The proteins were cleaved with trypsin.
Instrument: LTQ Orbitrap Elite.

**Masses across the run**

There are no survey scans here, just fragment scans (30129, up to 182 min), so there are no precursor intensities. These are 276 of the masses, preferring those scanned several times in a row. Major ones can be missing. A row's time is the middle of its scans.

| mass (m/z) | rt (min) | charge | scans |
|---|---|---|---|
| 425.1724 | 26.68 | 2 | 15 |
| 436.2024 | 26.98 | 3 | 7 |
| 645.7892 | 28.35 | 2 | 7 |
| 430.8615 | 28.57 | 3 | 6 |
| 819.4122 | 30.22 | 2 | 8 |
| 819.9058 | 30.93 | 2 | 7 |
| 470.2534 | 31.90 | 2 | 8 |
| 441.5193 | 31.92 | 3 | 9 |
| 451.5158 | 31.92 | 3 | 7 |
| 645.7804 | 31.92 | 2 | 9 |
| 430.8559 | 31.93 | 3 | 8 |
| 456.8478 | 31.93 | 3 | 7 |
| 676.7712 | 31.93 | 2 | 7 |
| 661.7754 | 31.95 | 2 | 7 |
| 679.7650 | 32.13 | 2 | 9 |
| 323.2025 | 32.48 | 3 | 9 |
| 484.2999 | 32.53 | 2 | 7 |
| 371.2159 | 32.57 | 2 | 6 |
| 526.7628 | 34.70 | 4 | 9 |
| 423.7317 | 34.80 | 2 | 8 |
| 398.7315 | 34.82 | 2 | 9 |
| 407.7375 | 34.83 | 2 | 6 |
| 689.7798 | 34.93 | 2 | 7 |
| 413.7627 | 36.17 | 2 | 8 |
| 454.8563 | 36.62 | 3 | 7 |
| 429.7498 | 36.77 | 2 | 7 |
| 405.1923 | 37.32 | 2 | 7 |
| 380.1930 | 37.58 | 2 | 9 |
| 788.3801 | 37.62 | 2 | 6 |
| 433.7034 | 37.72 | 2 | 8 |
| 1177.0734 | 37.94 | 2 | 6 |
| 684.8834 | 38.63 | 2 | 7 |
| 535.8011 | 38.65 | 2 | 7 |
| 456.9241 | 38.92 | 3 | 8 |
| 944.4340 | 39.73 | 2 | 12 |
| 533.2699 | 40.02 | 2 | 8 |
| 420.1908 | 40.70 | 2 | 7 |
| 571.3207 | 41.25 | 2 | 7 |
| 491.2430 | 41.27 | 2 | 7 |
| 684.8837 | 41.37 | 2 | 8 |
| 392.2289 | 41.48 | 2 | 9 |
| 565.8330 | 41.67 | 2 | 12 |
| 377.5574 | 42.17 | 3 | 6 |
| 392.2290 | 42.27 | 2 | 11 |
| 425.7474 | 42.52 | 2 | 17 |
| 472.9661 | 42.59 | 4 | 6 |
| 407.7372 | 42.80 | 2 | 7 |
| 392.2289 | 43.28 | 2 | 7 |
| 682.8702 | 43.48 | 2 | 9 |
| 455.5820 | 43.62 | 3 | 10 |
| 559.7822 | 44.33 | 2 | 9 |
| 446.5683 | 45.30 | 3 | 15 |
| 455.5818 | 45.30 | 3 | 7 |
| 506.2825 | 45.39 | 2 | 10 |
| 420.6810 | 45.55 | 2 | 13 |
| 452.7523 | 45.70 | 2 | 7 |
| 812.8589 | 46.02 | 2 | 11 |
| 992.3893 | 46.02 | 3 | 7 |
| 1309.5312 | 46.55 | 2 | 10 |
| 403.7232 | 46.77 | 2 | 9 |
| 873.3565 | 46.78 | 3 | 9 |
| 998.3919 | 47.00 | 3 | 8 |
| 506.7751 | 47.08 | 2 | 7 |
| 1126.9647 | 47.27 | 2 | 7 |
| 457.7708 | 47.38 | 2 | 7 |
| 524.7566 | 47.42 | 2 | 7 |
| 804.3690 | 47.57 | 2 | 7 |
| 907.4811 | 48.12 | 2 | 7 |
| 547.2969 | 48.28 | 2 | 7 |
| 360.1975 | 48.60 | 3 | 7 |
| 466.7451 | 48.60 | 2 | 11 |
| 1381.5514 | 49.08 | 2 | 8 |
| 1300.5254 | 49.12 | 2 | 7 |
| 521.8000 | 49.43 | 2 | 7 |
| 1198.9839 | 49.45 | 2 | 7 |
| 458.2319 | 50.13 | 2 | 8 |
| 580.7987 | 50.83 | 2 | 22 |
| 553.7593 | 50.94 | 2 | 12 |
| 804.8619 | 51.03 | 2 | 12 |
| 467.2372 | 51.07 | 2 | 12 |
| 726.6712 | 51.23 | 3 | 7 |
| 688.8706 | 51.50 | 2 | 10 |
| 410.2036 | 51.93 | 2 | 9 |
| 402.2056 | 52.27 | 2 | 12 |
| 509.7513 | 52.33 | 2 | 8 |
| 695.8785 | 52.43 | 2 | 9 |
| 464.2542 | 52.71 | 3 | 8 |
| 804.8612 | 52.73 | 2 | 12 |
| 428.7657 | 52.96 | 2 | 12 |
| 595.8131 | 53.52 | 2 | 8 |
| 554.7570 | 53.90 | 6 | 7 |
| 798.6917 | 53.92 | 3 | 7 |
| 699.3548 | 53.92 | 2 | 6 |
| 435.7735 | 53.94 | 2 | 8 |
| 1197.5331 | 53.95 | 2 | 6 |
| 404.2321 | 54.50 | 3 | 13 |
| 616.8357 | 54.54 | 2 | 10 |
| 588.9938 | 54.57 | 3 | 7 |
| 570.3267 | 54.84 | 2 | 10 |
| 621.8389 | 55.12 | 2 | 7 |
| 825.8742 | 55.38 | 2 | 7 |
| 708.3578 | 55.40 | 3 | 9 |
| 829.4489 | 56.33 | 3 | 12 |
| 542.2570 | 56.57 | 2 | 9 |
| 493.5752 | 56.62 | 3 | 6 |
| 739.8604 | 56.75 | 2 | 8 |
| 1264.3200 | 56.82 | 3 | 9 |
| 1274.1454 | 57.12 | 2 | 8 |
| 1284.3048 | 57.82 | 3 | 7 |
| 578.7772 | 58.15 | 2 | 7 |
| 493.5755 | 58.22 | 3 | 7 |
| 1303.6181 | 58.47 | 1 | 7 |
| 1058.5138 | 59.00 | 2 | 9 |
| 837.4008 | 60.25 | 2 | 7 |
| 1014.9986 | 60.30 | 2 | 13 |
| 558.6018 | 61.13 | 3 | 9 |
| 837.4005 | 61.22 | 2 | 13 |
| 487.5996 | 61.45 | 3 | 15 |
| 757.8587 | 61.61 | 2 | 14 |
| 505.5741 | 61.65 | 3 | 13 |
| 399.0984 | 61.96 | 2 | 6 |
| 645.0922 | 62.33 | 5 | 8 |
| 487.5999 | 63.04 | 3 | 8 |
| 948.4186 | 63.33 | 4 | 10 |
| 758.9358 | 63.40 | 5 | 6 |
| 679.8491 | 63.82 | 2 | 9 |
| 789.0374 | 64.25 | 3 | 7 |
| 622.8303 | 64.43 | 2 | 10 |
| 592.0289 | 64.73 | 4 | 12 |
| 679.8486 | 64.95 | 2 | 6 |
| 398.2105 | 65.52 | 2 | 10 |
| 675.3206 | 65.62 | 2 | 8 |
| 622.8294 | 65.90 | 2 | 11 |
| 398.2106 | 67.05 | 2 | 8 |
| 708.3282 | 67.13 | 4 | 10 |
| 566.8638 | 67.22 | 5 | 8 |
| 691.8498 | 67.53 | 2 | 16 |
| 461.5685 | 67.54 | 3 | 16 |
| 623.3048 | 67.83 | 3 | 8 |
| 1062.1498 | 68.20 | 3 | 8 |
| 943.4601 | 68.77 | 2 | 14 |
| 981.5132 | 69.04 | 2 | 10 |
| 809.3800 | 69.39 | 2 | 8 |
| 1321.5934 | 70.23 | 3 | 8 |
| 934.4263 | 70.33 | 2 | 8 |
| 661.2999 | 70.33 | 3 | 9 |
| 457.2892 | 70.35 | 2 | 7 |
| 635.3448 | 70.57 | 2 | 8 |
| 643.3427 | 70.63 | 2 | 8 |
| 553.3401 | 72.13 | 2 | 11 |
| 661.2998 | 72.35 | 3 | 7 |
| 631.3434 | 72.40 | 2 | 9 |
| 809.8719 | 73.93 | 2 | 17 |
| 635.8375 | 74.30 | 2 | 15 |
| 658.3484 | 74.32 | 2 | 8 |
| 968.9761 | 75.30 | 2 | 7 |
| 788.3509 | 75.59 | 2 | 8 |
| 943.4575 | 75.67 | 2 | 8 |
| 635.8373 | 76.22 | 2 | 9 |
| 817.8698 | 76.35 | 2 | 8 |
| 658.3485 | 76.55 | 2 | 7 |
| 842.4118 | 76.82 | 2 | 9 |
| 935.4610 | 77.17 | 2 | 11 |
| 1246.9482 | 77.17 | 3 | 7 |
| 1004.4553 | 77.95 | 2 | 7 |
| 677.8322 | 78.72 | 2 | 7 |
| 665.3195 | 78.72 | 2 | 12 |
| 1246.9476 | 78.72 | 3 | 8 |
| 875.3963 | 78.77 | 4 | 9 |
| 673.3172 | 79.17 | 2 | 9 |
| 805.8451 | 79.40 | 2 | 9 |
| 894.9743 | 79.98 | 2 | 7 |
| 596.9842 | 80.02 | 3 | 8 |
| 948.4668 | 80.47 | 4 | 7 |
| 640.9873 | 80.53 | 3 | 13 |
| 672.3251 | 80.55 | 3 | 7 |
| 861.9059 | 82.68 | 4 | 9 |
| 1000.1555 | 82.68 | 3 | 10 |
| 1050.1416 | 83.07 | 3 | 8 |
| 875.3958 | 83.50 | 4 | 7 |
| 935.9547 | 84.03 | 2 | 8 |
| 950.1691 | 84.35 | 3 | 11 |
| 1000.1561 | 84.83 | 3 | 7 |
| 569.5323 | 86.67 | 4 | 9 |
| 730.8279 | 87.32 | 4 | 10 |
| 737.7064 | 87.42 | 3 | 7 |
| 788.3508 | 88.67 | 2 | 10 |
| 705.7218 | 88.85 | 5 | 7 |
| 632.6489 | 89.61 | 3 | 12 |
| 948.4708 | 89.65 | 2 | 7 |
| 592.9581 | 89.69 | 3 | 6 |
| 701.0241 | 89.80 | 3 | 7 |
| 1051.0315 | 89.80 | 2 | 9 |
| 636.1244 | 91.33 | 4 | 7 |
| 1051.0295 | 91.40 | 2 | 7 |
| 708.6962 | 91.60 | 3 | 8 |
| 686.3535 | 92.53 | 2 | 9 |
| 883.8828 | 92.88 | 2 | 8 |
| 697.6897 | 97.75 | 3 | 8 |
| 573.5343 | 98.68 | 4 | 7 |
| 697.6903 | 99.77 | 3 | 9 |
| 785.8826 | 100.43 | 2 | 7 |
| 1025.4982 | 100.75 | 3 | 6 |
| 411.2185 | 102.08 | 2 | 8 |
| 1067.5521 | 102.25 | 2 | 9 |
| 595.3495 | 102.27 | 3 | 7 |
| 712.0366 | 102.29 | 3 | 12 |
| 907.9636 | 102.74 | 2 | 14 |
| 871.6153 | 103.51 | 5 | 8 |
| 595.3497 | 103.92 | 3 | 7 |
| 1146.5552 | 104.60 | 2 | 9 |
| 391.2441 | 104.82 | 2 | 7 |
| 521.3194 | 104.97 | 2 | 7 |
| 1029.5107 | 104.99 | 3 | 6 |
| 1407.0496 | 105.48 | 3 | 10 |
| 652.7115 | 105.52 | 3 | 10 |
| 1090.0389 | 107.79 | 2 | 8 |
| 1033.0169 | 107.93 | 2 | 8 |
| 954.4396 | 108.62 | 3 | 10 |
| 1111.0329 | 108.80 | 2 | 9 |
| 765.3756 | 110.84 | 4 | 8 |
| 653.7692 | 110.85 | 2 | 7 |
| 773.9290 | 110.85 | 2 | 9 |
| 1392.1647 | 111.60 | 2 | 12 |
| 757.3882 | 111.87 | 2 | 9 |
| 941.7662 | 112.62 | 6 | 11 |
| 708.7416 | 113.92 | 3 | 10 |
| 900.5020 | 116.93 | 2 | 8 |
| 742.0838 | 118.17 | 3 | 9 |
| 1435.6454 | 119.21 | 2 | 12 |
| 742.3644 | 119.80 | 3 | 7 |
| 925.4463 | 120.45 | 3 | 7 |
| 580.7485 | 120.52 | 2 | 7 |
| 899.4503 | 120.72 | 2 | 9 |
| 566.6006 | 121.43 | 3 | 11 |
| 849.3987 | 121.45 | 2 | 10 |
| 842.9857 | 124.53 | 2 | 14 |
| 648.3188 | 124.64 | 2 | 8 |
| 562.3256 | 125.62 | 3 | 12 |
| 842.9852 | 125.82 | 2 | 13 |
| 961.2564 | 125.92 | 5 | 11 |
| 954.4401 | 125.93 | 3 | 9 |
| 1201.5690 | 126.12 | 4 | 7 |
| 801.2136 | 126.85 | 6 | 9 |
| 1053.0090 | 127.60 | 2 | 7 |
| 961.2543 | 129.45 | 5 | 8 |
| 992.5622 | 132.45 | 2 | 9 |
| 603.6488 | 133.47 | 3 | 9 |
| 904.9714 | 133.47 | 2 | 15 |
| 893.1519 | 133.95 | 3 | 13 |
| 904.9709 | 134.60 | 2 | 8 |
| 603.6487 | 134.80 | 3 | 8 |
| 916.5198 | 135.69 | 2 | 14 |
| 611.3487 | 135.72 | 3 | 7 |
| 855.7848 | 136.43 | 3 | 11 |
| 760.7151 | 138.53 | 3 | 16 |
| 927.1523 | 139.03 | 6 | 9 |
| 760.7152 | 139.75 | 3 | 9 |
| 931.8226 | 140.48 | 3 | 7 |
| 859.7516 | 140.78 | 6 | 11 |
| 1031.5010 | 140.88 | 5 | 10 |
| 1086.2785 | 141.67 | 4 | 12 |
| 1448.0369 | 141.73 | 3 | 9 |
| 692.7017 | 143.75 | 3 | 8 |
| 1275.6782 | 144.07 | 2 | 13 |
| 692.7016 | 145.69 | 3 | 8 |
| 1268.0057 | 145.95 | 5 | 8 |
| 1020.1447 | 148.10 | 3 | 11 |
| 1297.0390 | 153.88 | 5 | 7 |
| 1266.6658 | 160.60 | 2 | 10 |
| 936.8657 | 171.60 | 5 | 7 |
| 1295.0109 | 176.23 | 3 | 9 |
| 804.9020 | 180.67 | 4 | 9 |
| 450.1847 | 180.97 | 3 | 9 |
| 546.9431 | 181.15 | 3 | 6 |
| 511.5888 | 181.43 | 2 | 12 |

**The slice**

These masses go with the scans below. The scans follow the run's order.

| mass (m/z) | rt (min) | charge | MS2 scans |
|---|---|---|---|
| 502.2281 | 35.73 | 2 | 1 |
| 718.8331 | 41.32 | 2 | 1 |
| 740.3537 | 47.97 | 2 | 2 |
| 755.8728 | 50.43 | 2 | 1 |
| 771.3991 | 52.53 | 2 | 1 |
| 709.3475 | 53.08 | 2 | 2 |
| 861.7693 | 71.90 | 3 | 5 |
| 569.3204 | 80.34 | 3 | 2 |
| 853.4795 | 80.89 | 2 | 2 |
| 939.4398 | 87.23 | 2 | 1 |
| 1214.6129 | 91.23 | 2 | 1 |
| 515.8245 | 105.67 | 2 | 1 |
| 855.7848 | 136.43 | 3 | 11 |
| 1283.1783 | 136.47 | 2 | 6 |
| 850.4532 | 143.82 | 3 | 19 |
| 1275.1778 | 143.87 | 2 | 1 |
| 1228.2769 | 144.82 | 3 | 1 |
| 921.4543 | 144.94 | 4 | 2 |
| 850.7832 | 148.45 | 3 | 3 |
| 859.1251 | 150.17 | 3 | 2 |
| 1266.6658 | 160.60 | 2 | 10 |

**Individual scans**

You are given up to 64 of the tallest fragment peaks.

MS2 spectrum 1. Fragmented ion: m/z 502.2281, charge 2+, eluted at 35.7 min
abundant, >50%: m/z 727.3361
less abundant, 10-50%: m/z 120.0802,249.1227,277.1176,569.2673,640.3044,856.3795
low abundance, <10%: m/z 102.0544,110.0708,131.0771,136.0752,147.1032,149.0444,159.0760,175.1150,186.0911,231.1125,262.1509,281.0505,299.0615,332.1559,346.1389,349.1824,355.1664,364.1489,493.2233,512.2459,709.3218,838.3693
ID: FESAGYSSR (0.99)
Peak annotations:
- 102.0544: E immonium
- 120.0802: F immonium
- 136.0752: Y immonium
- 159.0760: int. SA
- 249.1227: a2
- 262.1509: y2
- 277.1176: b2
- 332.1559: y3-17
- 346.1389: b3-18
- 349.1824: y3
- 355.1664: y7-18^2
- 364.1489: b3
- 493.2233: precursor-18^2
- 512.2459: y4
- 569.2673: y5
- 640.3044: y6
- 709.3218: y7-18
- 727.3361: y7
- 838.3693: y8-18
- 856.3795: y8

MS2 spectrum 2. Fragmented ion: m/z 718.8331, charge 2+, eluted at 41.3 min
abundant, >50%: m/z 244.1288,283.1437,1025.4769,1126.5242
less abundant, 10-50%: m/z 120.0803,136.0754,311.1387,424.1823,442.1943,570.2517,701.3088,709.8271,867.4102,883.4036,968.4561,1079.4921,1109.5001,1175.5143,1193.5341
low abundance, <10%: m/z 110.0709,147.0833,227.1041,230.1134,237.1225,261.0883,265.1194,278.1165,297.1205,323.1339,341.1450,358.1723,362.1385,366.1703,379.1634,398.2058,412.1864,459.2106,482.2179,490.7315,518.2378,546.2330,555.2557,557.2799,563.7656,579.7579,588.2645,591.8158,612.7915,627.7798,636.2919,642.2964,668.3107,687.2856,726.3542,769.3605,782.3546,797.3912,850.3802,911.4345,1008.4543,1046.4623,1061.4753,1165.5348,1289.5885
ID: FYTGGNARPDNPQ (0.99)
Peak annotations:
- 120.0803: F immonium
- 136.0754: Y immonium
- 227.1041: y2-17
- 237.1225: int. YT-28
- 244.1288: y2
- 265.1194: int. YT
- 283.1437: a2
- 311.1387: b2
- 341.1450: y3-17
- 358.1723: y3
- 379.1634: int. YTGG
- 412.1864: b3
- 424.1823: int. PDNP
- 555.2557: y11-17^2
- 563.7656: y11^2
- 570.2517: y5
- 588.2645: b11-18^2
- 636.2919: y12-18^2
- 709.8271: precursor-18^2
- 726.3542: y6
- 797.3912: y7
- 850.3802: b8-17
- 867.4102: b8
- 911.4345: y8
- 968.4561: y9
- 1008.4543: y10-17
- 1025.4769: y10
- 1061.4753: b10-18
- 1079.4921: b10
- 1109.5001: y11-17
- 1126.5242: y11
- 1165.5348: a11
- 1175.5143: b11-18
- 1193.5341: b11
- 1289.5885: y12

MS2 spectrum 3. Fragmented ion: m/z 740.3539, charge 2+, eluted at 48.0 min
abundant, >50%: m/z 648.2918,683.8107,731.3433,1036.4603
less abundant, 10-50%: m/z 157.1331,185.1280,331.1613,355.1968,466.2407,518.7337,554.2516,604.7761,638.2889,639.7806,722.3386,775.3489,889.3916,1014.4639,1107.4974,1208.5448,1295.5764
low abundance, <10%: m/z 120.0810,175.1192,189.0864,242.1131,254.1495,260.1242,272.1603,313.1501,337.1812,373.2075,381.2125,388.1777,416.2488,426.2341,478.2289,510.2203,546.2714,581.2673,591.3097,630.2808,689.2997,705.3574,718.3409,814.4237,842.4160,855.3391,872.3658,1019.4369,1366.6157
ID: IASTAFNHGDGSFR (0.75)
Peak annotations:
- 120.0810: F immonium
- 157.1331: a2
- 175.1192: y1
- 185.1280: b2
- 189.0864: int. ST
- 242.1131: int. AST-18
- 254.1495: b3-18
- 260.1242: int. AST
- 272.1603: b3
- 331.1613: int. ASTA
- 355.1968: b4-18
- 373.2075: b4
- 388.1777: y7^2
- 426.2341: b5-18
- 466.2407: y4
- 510.2203: y9-17^2
- 518.7337: y9^2
- 554.2516: y10^2
- 581.2673: y5
- 591.3097: b6
- 604.7761: y11^2
- 638.2889: y6
- 639.7806: y12-17^2
- 648.2918: y12^2
- 683.8107: y13^2
- 705.3574: b7
- 731.3433: precursor-18^2
- 775.3489: y7
- 814.4237: a8
- 842.4160: b8
- 872.3658: y8-17
- 889.3916: y8
- 1014.4639: b10
- 1019.4369: y9-17
- 1036.4603: y9
- 1107.4974: y10
- 1208.5448: y11
- 1295.5764: y12
- 1366.6157: y13

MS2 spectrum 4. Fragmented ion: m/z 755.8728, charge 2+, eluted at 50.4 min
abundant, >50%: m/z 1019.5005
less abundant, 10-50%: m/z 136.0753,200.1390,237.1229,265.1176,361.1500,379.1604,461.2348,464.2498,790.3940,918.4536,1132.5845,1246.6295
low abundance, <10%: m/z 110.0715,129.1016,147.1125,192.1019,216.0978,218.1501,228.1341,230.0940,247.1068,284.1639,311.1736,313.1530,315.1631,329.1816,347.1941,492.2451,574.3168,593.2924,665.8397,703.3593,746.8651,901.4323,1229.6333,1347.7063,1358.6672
ID: YTNITQSEINEAK (0.99)
Peak annotations:
- 129.1016: y1-18
- 136.0753: Y immonium
- 147.1125: y1
- 200.1390: y2-18
- 216.0978: int. TN
- 218.1501: y2
- 228.1341: int. NI
- 237.1229: a2
- 247.1068: b2-18
- 265.1176: b2
- 329.1816: y3-18
- 347.1941: y3
- 361.1500: b3-18
- 379.1604: b3
- 461.2348: y4
- 464.2498: a4
- 492.2451: b4
- 574.3168: y5
- 593.2924: b5
- 703.3593: y6
- 746.8651: precursor-18^2
- 790.3940: y7
- 901.4323: y8-17
- 918.4536: y8
- 1019.5005: y9
- 1132.5845: y10
- 1246.6295: y11

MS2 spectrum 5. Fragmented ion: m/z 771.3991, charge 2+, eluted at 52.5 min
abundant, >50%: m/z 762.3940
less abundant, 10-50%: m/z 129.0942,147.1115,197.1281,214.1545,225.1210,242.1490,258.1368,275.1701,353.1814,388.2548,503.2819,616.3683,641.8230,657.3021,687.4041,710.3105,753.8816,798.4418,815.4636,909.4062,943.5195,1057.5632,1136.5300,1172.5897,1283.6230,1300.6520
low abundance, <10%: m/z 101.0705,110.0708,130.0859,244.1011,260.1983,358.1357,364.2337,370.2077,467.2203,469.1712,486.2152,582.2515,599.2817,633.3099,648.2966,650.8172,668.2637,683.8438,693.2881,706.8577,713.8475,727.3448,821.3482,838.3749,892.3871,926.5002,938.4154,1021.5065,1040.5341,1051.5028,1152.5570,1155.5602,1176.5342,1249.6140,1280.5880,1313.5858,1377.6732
ID: QLQDNQQALDLQK (0.99)
Peak annotations:
- 101.0705: a1
- 130.0859: y1-17
- 147.1115: y1
- 214.1545: a2
- 225.1210: b2-17
- 242.1490: b2
- 275.1701: y2
- 353.1814: b3-17
- 358.1357: int. QDN
- 370.2077: b3
- 388.2548: y3
- 467.2203: b4-18
- 503.2819: y4
- 582.2515: b5-17
- 599.2817: b5
- 616.3683: y5
- 641.8230: y11-18^2
- 650.8172: y11^2
- 687.4041: y6
- 710.3105: b6-17
- 727.3448: b6
- 762.3940: precursor-18^2
- 798.4418: y7-17
- 815.4636: y7
- 838.3749: b7-17
- 909.4062: b8-17
- 926.5002: y8-17
- 943.5195: y8
- 1021.5065: b9-18
- 1040.5341: y9-17
- 1057.5632: y9
- 1136.5300: b10-18
- 1155.5602: y10-17
- 1172.5897: y10
- 1249.6140: b11-18
- 1283.6230: y11-17
- 1300.6520: y11
- 1377.6732: b12-18

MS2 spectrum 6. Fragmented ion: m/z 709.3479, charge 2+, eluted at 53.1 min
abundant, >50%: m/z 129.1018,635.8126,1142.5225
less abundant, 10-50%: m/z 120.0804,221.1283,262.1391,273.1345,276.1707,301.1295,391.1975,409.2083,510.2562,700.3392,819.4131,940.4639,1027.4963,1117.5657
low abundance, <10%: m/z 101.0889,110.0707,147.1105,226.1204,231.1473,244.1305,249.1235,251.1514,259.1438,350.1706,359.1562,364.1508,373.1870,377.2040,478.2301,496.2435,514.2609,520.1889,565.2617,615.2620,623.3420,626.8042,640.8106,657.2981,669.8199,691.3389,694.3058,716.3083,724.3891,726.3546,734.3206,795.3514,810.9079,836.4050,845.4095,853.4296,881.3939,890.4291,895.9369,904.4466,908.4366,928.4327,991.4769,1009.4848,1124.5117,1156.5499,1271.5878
ID: unidentified

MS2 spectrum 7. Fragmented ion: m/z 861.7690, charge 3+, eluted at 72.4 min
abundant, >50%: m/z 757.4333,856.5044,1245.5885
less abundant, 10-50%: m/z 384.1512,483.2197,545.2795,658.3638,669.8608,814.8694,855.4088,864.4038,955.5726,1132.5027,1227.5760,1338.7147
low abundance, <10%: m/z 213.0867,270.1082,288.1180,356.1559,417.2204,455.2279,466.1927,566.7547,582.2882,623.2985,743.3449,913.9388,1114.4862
ID: ESAANNRPYELPDGNVVVIQNQR (0.90)
Peak annotations:
- 213.0867: int. PD
- 270.1082: b3-18
- 288.1180: b3
- 384.1512: int. PDGN
- 417.2204: y3
- 483.2197: int. PDGNV
- 545.2795: y4
- 566.7547: b10^2
- 582.2882: int. PDGNVV
- 623.2985: b11^2
- 658.3638: y5
- 669.8608: y12^2
- 743.3449: b7
- 757.4333: y6
- 814.8694: b15^2
- 856.5044: y7
- 864.4038: b16^2
- 913.9388: b17^2
- 955.5726: y8
- 1114.4862: b10-18
- 1132.5027: b10
- 1227.5760: b11-18
- 1245.5885: b11
- 1338.7147: y12

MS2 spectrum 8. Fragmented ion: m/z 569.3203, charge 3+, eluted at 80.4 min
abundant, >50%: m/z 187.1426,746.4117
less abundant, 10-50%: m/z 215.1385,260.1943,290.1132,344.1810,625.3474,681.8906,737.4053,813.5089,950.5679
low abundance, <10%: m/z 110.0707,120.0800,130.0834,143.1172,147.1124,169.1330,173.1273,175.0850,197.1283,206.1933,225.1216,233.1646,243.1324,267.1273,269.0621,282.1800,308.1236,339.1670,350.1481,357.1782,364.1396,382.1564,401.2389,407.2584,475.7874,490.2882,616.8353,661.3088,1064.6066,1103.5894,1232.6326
ID: TLEINANHPILTELK (0.99)
Peak annotations:
- 110.0707: H immonium
- 147.1124: y1
- 187.1426: a2
- 197.1283: b2-18
- 215.1385: b2
- 225.1216: int. LE-18
- 243.1324: int. LE
- 260.1943: y2
- 339.1670: int. EIN-18
- 344.1810: b3
- 357.1782: int. EIN
- 407.2584: y7^2
- 475.7874: y8^2
- 490.2882: y4
- 616.8353: y11-17^2
- 625.3474: y11^2
- 681.8906: y12^2
- 737.4053: y13-18^2
- 746.4117: y13^2
- 813.5089: y7
- 950.5679: y8
- 1064.6066: y9
- 1103.5894: b10

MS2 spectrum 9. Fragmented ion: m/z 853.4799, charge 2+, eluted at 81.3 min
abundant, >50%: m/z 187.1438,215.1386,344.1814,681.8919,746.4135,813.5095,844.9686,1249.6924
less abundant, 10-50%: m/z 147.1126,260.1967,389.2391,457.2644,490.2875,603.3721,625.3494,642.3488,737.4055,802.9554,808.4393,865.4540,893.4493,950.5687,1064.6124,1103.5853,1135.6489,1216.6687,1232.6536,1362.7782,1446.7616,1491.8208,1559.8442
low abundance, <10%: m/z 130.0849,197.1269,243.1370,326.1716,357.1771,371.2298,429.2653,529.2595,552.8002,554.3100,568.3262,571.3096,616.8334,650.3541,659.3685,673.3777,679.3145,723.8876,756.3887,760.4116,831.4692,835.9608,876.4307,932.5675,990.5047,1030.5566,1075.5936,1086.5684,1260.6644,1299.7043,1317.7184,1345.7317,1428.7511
The same neutral mass as scan 8, in a different charge state. Shared peaks include scan 8's y2, y4, y7, y8, y9, y11^2, y12^2 and y13^2.
ID: TLEINANHPILTELK (0.99)
Peak annotations:
- 130.0849: y1-17
- 147.1126: y1
- 187.1438: a2
- 197.1269: b2-18
- 215.1386: b2
- 260.1967: y2
- 326.1716: b3-18
- 344.1814: b3
- 357.1771: int. EIN
- 371.2298: y3-18
- 389.2391: y3
- 457.2644: b4
- 490.2875: y4
- 568.3262: y10^2
- 571.3096: b5
- 603.3721: y5
- 616.8334: y11-17^2
- 625.3494: y11^2
- 642.3488: b6
- 650.3541: b12-18^2
- 659.3685: b12^2
- 673.3777: y12-17^2
- 681.8919: y12^2
- 723.8876: b13^2
- 737.4055: y13-18^2
- 746.4135: y13^2
- 756.3887: b7
- 802.9554: y14^2
- 813.5095: y7
- 844.9686: precursor-17^2
- 865.4540: a8
- 876.4307: b8-17
- 893.4493: b8
- 950.5687: y8
- 990.5047: b9
- 1064.6124: y9
- 1075.5936: a10
- 1086.5684: b10-17
- 1103.5853: b10
- 1135.6489: y10
- 1216.6687: b11
- 1249.6924: y11
- 1299.7043: b12-18
- 1317.7184: b12
- 1362.7782: y12
- 1428.7511: b13-18
- 1446.7616: b13
- 1491.8208: y13
- 1559.8442: b14

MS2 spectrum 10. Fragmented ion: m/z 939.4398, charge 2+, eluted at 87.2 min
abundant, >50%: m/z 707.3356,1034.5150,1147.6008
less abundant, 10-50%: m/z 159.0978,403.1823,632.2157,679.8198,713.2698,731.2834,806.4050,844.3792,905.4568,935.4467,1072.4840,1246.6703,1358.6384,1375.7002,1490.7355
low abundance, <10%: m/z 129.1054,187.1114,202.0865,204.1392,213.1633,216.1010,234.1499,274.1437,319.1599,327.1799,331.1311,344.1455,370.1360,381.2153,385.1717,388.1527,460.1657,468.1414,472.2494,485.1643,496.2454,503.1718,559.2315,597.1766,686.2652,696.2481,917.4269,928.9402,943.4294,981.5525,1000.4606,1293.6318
ID: GDSQDEVIVEVPNDFSK (0.99)
Peak annotations:
- 344.1455: int. DEV
- 370.1360: b4-18
- 381.2153: y3
- 388.1527: b4
- 460.1657: int. SQDE
- 485.1643: b5-18
- 496.2454: y4
- 503.1718: b5
- 632.2157: b6
- 707.3356: y6
- 713.2698: b7-18
- 731.2834: b7
- 806.4050: y7
- 844.3792: b8
- 917.4269: y8-18
- 935.4467: y8
- 943.4294: b9
- 1034.5150: y9
- 1072.4840: b10
- 1147.6008: y10
- 1246.6703: y11
- 1375.7002: y12
- 1490.7355: y13

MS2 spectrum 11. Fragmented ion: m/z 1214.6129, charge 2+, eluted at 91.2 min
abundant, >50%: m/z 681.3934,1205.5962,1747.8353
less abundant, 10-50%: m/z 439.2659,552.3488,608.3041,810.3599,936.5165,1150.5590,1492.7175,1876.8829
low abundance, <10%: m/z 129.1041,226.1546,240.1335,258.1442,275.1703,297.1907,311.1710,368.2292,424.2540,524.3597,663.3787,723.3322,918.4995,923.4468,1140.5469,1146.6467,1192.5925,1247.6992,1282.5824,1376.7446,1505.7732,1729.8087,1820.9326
ID: KPAAAIEPGTPITEELSN[Deamidated]GFEQK (0.99)
Peak annotations:
- 226.1546: b2
- 240.1335: int. PAA
- 258.1442: y2-17
- 275.1703: y2
- 297.1907: b3
- 311.1710: int. PAAA
- 368.2292: b4
- 424.2540: int. PAAAI
- 439.2659: b5
- 552.3488: b6
- 608.3041: y5
- 663.3787: b7-18
- 681.3934: b7
- 723.3322: y6
- 810.3599: y7
- 918.4995: b10-18
- 923.4468: y8
- 936.5165: b10
- 1146.6467: b12
- 1150.5590: y22^2
- 1205.5962: precursor-18^2
- 1247.6992: b13
- 1282.5824: y11
- 1376.7446: b14
- 1492.7175: y13
- 1505.7732: b15
- 1729.8087: y16-18
- 1747.8353: y16
- 1820.9326: b18
- 1876.8829: y17

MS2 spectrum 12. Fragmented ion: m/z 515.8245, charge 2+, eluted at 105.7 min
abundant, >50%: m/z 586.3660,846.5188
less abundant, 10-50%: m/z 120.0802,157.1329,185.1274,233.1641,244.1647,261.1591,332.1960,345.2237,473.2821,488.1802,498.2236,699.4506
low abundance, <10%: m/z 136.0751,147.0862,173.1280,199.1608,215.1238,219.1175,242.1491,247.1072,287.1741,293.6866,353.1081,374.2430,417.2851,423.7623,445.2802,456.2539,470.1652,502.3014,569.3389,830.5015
ID: AIFILQIGR (0.99)
Peak annotations:
- 120.0802: F immonium
- 157.1329: a2
- 185.1274: b2
- 233.1641: int. IF-28
- 242.1491: int. LQ
- 261.1591: int. IF
- 293.6866: y5^2
- 332.1960: b3
- 345.2237: y3
- 374.2430: int. IFI
- 417.2851: a4
- 423.7623: y7^2
- 445.2802: b4
- 456.2539: y4-17
- 473.2821: y4
- 502.3014: int. FILQ
- 569.3389: y5-17
- 586.3660: y5
- 699.4506: y6
- 846.5188: y7

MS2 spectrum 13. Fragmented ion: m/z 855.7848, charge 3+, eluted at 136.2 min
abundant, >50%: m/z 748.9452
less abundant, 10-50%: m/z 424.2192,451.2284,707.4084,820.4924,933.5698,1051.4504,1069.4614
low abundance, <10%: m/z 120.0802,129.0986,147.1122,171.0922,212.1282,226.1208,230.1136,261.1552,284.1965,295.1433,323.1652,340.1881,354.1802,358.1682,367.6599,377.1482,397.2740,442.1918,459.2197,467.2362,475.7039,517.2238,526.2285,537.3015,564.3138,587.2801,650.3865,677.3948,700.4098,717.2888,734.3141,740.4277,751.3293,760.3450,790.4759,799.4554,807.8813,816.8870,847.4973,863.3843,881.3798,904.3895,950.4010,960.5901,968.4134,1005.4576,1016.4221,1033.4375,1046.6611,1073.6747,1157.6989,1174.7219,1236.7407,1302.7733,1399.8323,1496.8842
ID: QTQTQM[Oxidation]FSTPPQQLILGIIYNK (0.99)
Peak annotations:
- 120.0802: F immonium
- 147.1122: y1
- 226.1208: int. PQ
- 230.1136: b2
- 261.1552: y2
- 284.1965: int. ILG
- 358.1682: b3
- 377.1482: int. TQM[Oxidation]
- 424.2192: y3
- 442.1918: b4-17
- 451.2284: int. PPQQ
- 459.2197: b4
- 537.3015: y4
- 564.3138: int. PPQQL
- 587.2801: b5
- 650.3865: y5
- 677.3948: int. PPQQLI
- 707.4084: y6
- 717.2888: b6-17
- 734.3141: b6
- 740.4277: y13-17^2
- 748.9452: y13^2
- 820.4924: y7
- 881.3798: b7
- 933.5698: y8
- 950.4010: b8-18
- 968.4134: b8
- 1005.4576: b9-64
- 1046.6611: y9
- 1051.4504: b9-18
- 1069.4614: b9
- 1157.6989: y10-17
- 1174.7219: y10
- 1302.7733: y11
- 1399.8323: y12
- 1496.8842: y13

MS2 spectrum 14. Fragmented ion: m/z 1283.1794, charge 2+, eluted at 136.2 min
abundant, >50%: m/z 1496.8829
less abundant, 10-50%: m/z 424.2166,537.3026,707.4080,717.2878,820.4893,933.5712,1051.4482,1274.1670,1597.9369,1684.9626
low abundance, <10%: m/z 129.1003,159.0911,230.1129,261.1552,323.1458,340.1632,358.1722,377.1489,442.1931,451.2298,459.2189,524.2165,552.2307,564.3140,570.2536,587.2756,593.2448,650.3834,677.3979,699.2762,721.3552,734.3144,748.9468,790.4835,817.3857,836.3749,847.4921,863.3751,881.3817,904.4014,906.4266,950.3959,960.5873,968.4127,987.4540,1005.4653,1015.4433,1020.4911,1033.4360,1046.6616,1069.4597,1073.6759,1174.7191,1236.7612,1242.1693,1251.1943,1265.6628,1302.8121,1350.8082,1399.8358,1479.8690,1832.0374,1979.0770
The same neutral mass as scan 13, at another charge and at about the same time. Recurring here: scan 13's y6, y7, y8, y9, y10, y12, y13 and y13^2.
ID: QTQTQM[Oxidation]FSTPPQQLILGIIYNK (0.90)
Peak annotations:
- 230.1129: b2
- 261.1552: y2
- 340.1632: b3-18
- 358.1722: b3
- 377.1489: int. TQM[Oxidation]
- 424.2166: y3
- 442.1931: b4-17
- 451.2298: int. PPQQ
- 459.2189: b4
- 524.2165: int. TQM[Oxidation]F
- 537.3026: y4
- 564.3140: int. PPQQL
- 570.2536: b5-17
- 587.2756: b5
- 650.3834: y5
- 677.3979: int. PPQQLI
- 707.4080: y6
- 717.2878: b6-17
- 734.3144: b6
- 748.9468: y13^2
- 817.3857: b7-64
- 820.4893: y7
- 863.3751: b7-18
- 881.3817: b7
- 933.5712: y8
- 950.3959: b8-18
- 968.4127: b8
- 1005.4653: b9-64
- 1046.6616: y9
- 1051.4482: b9-18
- 1069.4597: b9
- 1174.7191: y10
- 1274.1670: precursor-18^2
- 1399.8358: y12
- 1479.8690: y13-17
- 1496.8829: y13
- 1597.9369: y14
- 1684.9626: y15
- 1832.0374: y16
- 1979.0770: y17

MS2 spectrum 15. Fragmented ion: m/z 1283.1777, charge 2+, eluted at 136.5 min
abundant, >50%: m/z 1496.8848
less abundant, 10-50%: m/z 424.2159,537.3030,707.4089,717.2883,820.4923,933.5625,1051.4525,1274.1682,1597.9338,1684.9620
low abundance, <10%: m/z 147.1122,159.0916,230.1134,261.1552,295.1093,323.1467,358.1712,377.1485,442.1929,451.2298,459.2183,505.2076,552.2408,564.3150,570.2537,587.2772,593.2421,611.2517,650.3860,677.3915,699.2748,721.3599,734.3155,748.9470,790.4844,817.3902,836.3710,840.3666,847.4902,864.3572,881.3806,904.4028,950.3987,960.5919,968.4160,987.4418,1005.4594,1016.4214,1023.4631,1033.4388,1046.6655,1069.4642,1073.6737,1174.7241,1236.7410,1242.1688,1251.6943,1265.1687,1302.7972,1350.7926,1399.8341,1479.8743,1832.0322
Same precursor as scan 14 and at about the same time. Recurring here: that scan's y9, y10, y12, y13, y13^2, y14, y15 and y16.
ID: QTQTQM[Oxidation]FSTPPQQLILGIIYNK (0.99)
Peak annotations:
- 147.1122: y1
- 230.1134: b2
- 261.1552: y2
- 295.1093: int. M[Oxidation]F
- 358.1712: b3
- 377.1485: int. TQM[Oxidation]
- 424.2159: y3
- 442.1929: b4-17
- 451.2298: int. PPQQ
- 459.2183: b4
- 505.2076: int. QTQM[Oxidation]
- 537.3030: y4
- 564.3150: int. PPQQL
- 570.2537: b5-17
- 587.2772: b5
- 650.3860: y5
- 707.4089: y6
- 717.2883: b6-17
- 734.3155: b6
- 748.9470: y13^2
- 820.4923: y7
- 864.3572: b7-17
- 881.3806: b7
- 950.3987: b8-18
- 968.4160: b8
- 1005.4594: b9-64
- 1046.6655: y9
- 1051.4525: b9-18
- 1069.4642: b9
- 1174.7241: y10
- 1274.1682: precursor-18^2
- 1399.8341: y12
- 1479.8743: y13-17
- 1496.8848: y13
- 1597.9338: y14
- 1684.9620: y15
- 1832.0322: y16

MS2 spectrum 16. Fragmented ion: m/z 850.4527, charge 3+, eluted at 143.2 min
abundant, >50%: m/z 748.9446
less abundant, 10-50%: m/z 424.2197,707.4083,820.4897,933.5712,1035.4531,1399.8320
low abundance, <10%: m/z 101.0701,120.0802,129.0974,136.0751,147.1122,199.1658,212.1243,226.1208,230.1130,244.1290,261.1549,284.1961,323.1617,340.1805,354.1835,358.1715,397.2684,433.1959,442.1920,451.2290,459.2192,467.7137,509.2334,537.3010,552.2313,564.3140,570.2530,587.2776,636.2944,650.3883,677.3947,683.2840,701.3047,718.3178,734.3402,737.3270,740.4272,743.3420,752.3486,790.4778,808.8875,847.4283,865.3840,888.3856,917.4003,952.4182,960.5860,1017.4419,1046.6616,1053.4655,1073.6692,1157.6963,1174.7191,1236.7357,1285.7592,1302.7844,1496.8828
Against scan 13, this peptide measures about 16.00 Da lighter. Recurring here: scan 13's y7, y8, y9, y10, y11, y12, y13 and y13^2. Moved by the same mass: that scan's b6 to 718.3178, b7 to 865.3840, b8 to 952.4182, b9 to 1053.4655.
ID: QTQTQMFSTPPQQLILGIIYNK (0.99)
Peak annotations:
- 101.0701: a1
- 120.0802: F immonium
- 136.0751: Y immonium
- 147.1122: y1
- 230.1130: b2
- 244.1290: y2-17
- 261.1549: y2
- 284.1961: int. ILG
- 358.1715: b3
- 424.2197: y3
- 442.1920: b4-17
- 451.2290: int. PPQQ
- 459.2192: b4
- 537.3010: y4
- 564.3140: int. PPQQL
- 570.2530: b5-17
- 587.2776: b5
- 650.3883: y5
- 677.3947: int. PPQQLI
- 707.4083: y6
- 718.3178: b6
- 740.4272: y13-17^2
- 748.9446: y13^2
- 820.4897: y7
- 865.3840: b7
- 933.5712: y8
- 952.4182: b8
- 1035.4531: b9-18
- 1046.6616: y9
- 1053.4655: b9
- 1157.6963: y10-17
- 1174.7191: y10
- 1285.7592: y11-17
- 1302.7844: y11
- 1399.8320: y12
- 1496.8828: y13

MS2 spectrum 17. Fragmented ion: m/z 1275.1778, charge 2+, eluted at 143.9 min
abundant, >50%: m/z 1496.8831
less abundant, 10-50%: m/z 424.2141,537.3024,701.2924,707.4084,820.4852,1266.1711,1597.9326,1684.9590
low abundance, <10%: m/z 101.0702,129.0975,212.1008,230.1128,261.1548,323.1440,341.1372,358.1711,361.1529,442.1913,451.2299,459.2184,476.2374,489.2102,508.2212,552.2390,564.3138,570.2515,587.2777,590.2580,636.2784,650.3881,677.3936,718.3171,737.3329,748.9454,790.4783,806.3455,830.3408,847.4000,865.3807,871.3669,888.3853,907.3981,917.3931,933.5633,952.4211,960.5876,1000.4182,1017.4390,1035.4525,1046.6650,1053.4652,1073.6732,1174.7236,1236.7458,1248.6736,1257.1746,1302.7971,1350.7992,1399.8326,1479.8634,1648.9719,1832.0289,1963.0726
The same neutral mass as scan 16, in a different charge state. Shared peaks include scan 16's y5, y6, y7, y9, y10, y12, y13 and y13^2.
ID: QTQTQMFSTPPQQLILGIIYNK (0.99)
Peak annotations:
- 101.0702: a1
- 212.1008: b2-18
- 230.1128: b2
- 261.1548: y2
- 358.1711: b3
- 361.1529: int. TQM
- 424.2141: y3
- 442.1913: b4-17
- 451.2299: int. PPQQ
- 459.2184: b4
- 489.2102: int. QTQM
- 508.2212: int. TQMF
- 537.3024: y4
- 564.3138: int. PPQQL
- 570.2515: b5-17
- 587.2777: b5
- 650.3881: y5
- 677.3936: int. PPQQLI
- 701.2924: b6-17
- 707.4084: y6
- 718.3171: b6
- 748.9454: y13^2
- 820.4852: y7
- 865.3807: b7
- 952.4211: b8
- 1035.4525: b9-18
- 1046.6650: y9
- 1053.4652: b9
- 1174.7236: y10
- 1266.1711: precursor-18^2
- 1399.8326: y12
- 1479.8634: y13-17
- 1496.8831: y13
- 1597.9326: y14
- 1684.9590: y15
- 1832.0289: y16
- 1963.0726: y17

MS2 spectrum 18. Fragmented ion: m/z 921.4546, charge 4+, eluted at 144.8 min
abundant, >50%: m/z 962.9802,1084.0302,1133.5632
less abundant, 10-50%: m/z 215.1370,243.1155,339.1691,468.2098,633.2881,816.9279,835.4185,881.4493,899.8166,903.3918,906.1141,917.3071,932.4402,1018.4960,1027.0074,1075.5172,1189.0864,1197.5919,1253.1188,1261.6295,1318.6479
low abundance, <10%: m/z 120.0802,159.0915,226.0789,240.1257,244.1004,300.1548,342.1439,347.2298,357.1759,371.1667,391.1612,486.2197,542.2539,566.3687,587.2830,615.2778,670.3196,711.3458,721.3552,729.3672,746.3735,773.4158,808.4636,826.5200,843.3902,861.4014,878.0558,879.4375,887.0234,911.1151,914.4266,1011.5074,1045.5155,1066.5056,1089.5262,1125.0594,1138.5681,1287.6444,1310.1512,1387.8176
ID: ELNEFIDALNQQVNQYESSQQEIKDEIQSLK as its M+2 isotope (0.99)
Peak annotations:
- 120.0802: F immonium
- 215.1370: a2
- 300.1548: int. IDA
- 339.1691: b3-18
- 347.2298: y3
- 357.1759: b3
- 371.1667: int. NQQ
- 391.1612: int. NEF
- 468.2098: b4-18
- 486.2197: b4
- 615.2778: b5-18
- 633.2881: b5
- 746.3735: b6
- 773.4158: y13^2
- 816.9279: y14^2
- 843.3902: b7-18
- 861.4014: b7
- 879.4375: y22^3
- 881.4493: y15^2
- 914.4266: b8-18
- 932.4402: b8
- 962.9802: y16^2
- 1018.4960: y17-17^2
- 1027.0074: y17^2
- 1045.5155: b9
- 1075.5172: y18-17^2
- 1084.0302: y18^2
- 1125.0594: y19-17^2
- 1133.5632: y19^2
- 1189.0864: y20-17^2
- 1197.5919: y20^2
- 1253.1188: y21-17^2
- 1261.6295: y21^2
- 1310.1512: y22-17^2
- 1318.6479: y22^2

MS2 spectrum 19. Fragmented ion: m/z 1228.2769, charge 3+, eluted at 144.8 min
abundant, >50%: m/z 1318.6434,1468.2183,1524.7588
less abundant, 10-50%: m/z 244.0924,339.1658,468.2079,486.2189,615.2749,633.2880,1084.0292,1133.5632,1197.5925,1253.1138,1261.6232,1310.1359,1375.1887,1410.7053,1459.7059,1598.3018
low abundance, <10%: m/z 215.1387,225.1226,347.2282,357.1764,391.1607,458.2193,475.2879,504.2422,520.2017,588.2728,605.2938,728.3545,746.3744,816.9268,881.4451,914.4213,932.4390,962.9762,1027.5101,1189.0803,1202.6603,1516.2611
ID: ELNEFIDALNQQVNQYESSQQEIKDEIQSLK as its M+2 isotope (0.99)
Peak annotations:
- 215.1387: a2
- 225.1226: b2-18
- 244.0924: int. NE
- 339.1658: b3-18
- 347.2282: y3
- 357.1764: b3
- 391.1607: int. NEF
- 468.2079: b4-18
- 475.2879: y4
- 486.2189: b4
- 504.2422: int. LNEF
- 605.2938: a5
- 615.2749: b5-18
- 633.2880: b5
- 728.3545: b6-18
- 746.3744: b6
- 816.9268: y14^2
- 881.4451: y15^2
- 914.4213: b8-18
- 932.4390: b8
- 962.9762: y16^2
- 1027.5101: b9-18
- 1084.0292: y18^2
- 1133.5632: y19^2
- 1189.0803: y20-17^2
- 1197.5925: y20^2
- 1202.6603: y10
- 1253.1138: y21-17^2
- 1261.6232: y21^2
- 1310.1359: y22-17^2
- 1318.6434: y22^2
- 1375.1887: y23^2
- 1410.7053: y24^2
- 1459.7059: y25-17^2
- 1468.2183: y25^2
- 1524.7588: y26^2
- 1598.3018: y27^2

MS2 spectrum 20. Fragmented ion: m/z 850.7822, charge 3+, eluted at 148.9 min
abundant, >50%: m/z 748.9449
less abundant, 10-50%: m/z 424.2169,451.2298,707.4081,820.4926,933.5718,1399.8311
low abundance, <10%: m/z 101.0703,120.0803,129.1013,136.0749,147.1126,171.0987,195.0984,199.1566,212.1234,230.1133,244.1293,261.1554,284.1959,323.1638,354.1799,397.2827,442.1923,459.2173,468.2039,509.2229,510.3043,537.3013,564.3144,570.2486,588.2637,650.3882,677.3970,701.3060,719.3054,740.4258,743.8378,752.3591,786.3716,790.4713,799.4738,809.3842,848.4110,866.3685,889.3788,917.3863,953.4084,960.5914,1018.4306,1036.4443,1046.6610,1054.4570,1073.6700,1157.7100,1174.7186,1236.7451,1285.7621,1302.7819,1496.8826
Compared with scan 17, this peptide measures about 0.98 Da heavier. The peaks in common include scan 17's y5, y6, y7, y9, y10, y12, y13 and y13^2. Moved by the same mass: scan 17's b5 to 588.2637, b6 to 719.3054, b7 to 866.3685, b8 to 953.4084, b9 to 1054.4570.
ID: QTQTQ[Deamidated]MFSTPPQQLILGIIYNK (0.80); else QTQ[Deamidated]TQMFSTPPQQLILGIIYNK (0.10); else Q[Deamidated]TQTQMFSTPPQQLILGIIYNK (0.05)
Too few site-determining ions to place the modification firmly.
Peak annotations, assuming the first:
- 101.0703: a1
- 120.0803: F immonium
- 129.1013: y1-18
- 136.0749: Y immonium
- 147.1126: y1
- 230.1133: b2
- 244.1293: y2-17
- 261.1554: y2
- 284.1959: int. ILG
- 354.1799: int. PQQ
- 397.2827: int. LILG
- 424.2169: y3
- 442.1923: b4-17
- 451.2298: int. PPQQ
- 459.2173: b4
- 537.3013: y4
- 564.3144: int. PPQQL
- 570.2486: b5-18
- 588.2637: b5
- 650.3882: y5
- 677.3970: int. PPQQLI
- 707.4081: y6
- 719.3054: b6
- 740.4258: y13-17^2
- 748.9449: y13^2
- 790.4713: y14-18^2
- 799.4738: y14^2
- 820.4926: y7
- 866.3685: b7
- 933.5718: y8
- 953.4084: b8
- 1036.4443: b9-18
- 1046.6610: y9
- 1054.4570: b9
- 1157.7100: y10-17
- 1174.7186: y10
- 1285.7621: y11-17
- 1302.7819: y11
- 1399.8311: y12
- 1496.8826: y13

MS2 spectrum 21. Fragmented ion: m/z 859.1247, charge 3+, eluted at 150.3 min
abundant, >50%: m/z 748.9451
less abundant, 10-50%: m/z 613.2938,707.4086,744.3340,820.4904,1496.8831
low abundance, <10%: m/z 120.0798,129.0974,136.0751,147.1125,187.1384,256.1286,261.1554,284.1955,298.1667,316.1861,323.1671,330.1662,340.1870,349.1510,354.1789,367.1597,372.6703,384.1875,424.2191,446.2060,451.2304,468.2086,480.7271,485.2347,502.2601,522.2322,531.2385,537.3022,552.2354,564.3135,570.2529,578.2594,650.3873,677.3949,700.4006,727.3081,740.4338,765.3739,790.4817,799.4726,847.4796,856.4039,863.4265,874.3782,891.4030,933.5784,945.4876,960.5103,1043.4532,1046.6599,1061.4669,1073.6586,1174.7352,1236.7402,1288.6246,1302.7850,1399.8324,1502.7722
Compared with scan 17, this peptide measures about 26.01 Da heavier. The peaks in common include scan 17's y4, y5, y6, y7, y9, y12, y13 and y13^2. Shifted by that mass: that scan's b2 to 256.1286, b3 to 384.1875, b4 to 485.2347, b5 to 613.2938, b6 to 744.3340.
ID: [Delta:H(2)C(2)]-QTQTQMFSTPPQQLILGIIYNK (0.90)
Peak annotations:
- 120.0798: F immonium
- 136.0751: Y immonium
- 147.1125: y1
- 256.1286: b2
- 261.1554: y2
- 284.1955: int. ILG
- 354.1789: int. PQQ
- 367.1597: b3-17
- 384.1875: b3
- 424.2191: y3
- 451.2304: int. PPQQ
- 468.2086: b4-17
- 485.2347: b4
- 537.3022: y4
- 564.3135: int. PPQQL
- 613.2938: b5
- 650.3873: y5
- 677.3949: int. PPQQLI
- 707.4086: y6
- 727.3081: b6-17
- 740.4338: y13-17^2
- 744.3340: b6
- 748.9451: y13^2
- 799.4726: y14^2
- 820.4904: y7
- 874.3782: b7-17
- 891.4030: b7
- 933.5784: y8
- 1046.6599: y9
- 1061.4669: b9-18
- 1302.7850: y11
- 1399.8324: y12
- 1496.8831: y13

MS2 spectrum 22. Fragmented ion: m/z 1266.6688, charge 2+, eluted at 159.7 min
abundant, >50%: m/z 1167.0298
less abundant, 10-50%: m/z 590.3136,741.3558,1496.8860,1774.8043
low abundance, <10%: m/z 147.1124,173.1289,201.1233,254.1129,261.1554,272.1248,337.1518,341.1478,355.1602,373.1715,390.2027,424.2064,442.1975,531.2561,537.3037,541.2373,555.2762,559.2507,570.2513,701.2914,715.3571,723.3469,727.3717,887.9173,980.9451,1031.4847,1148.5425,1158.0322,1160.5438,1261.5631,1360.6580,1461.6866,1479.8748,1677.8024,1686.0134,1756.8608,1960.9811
ID: QTQTQ[Ammonia-loss]MFSTPPQQLILGIIYNK (0.15); else Q[Ammonia-loss]TQTQMFSTPPQQLILGIIYNK (0.10); else QTQ[Ammonia-loss]TQMFSTPPQQLILGIIYNK (0.10)
Too few site-determining ions to place the modification firmly.
Peak annotations, assuming the first:
- 147.1124: y1
- 261.1554: y2
- 341.1478: b3-17
- 442.1975: b4-17
- 537.3037: y4
- 570.2513: b5
- 701.2914: b6
- 1496.8860: y13

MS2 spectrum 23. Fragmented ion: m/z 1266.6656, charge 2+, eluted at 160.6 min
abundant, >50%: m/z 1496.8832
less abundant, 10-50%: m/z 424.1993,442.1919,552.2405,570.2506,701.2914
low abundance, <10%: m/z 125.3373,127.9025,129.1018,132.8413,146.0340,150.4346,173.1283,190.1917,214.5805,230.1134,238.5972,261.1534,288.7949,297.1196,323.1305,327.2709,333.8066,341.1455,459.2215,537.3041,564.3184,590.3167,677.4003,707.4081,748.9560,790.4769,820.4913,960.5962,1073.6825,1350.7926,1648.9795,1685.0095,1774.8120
Relative to scan 16, the neutral mass is about 17.02 Da lighter. Shared peaks include that scan's y2, y4, y6, y7 and y13. Moved by the same mass: that scan's b3 to 341.1455, b4 to 442.1919, b5 to 570.2506, b6 to 701.2914.
ID: [Gln->pyro-Glu]-QTQTQMFSTPPQQLILGIIYNK (0.90)
Peak annotations:
- 129.1018: y1-18
- 230.1134: int. TQ
- 261.1534: y2
- 341.1455: b3
- 442.1919: b4
- 459.2215: int. TQTQ
- 537.3041: y4
- 552.2405: b5-18
- 570.2506: b5
- 677.4003: int. PPQQLI
- 701.2914: b6
- 707.4081: y6
- 820.4913: y7
- 1496.8832: y13

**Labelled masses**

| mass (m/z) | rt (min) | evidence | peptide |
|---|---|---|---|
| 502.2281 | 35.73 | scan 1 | FESAGYSSR |
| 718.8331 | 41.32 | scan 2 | FYTGGNARPDNPQ |
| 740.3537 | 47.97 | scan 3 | IASTAFNHGDGSFR (uncertain) |
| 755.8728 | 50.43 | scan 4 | YTNITQSEINEAK |
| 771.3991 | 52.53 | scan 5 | QLQDNQQALDLQK |
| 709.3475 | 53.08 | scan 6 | unknown |
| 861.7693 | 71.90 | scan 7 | ESAANNRPYELPDGNVVVIQNQR |
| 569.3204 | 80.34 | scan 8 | TLEINANHPILTELK |
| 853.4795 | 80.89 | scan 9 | TLEINANHPILTELK |
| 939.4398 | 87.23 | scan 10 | GDSQDEVIVEVPNDFSK |
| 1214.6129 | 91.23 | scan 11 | KPAAAIEPGTPITEELSN[Deamidated]GFEQK |
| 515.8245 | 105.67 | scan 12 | AIFILQIGR |
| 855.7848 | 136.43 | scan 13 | QTQTQM[Oxidation]FSTPPQQLILGIIYNK |
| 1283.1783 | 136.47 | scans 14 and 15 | QTQTQM[Oxidation]FSTPPQQLILGIIYNK |
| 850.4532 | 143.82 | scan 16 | QTQTQMFSTPPQQLILGIIYNK |
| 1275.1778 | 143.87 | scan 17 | QTQTQMFSTPPQQLILGIIYNK |
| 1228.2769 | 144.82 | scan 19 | ELNEFIDALNQQVNQYESSQQEIKDEIQSLK as its M+2 isotope |
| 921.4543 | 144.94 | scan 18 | ELNEFIDALNQQVNQYESSQQEIKDEIQSLK as its M+2 isotope |
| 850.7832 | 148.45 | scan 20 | QTQTQ[Deamidated]MFSTPPQQLILGIIYNK (site uncertain) |
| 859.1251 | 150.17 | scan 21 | [Delta:H(2)C(2)]-QTQTQMFSTPPQQLILGIIYNK |
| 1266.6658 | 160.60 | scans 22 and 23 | [Gln->pyro-Glu]-QTQTQMFSTPPQQLILGIIYNK |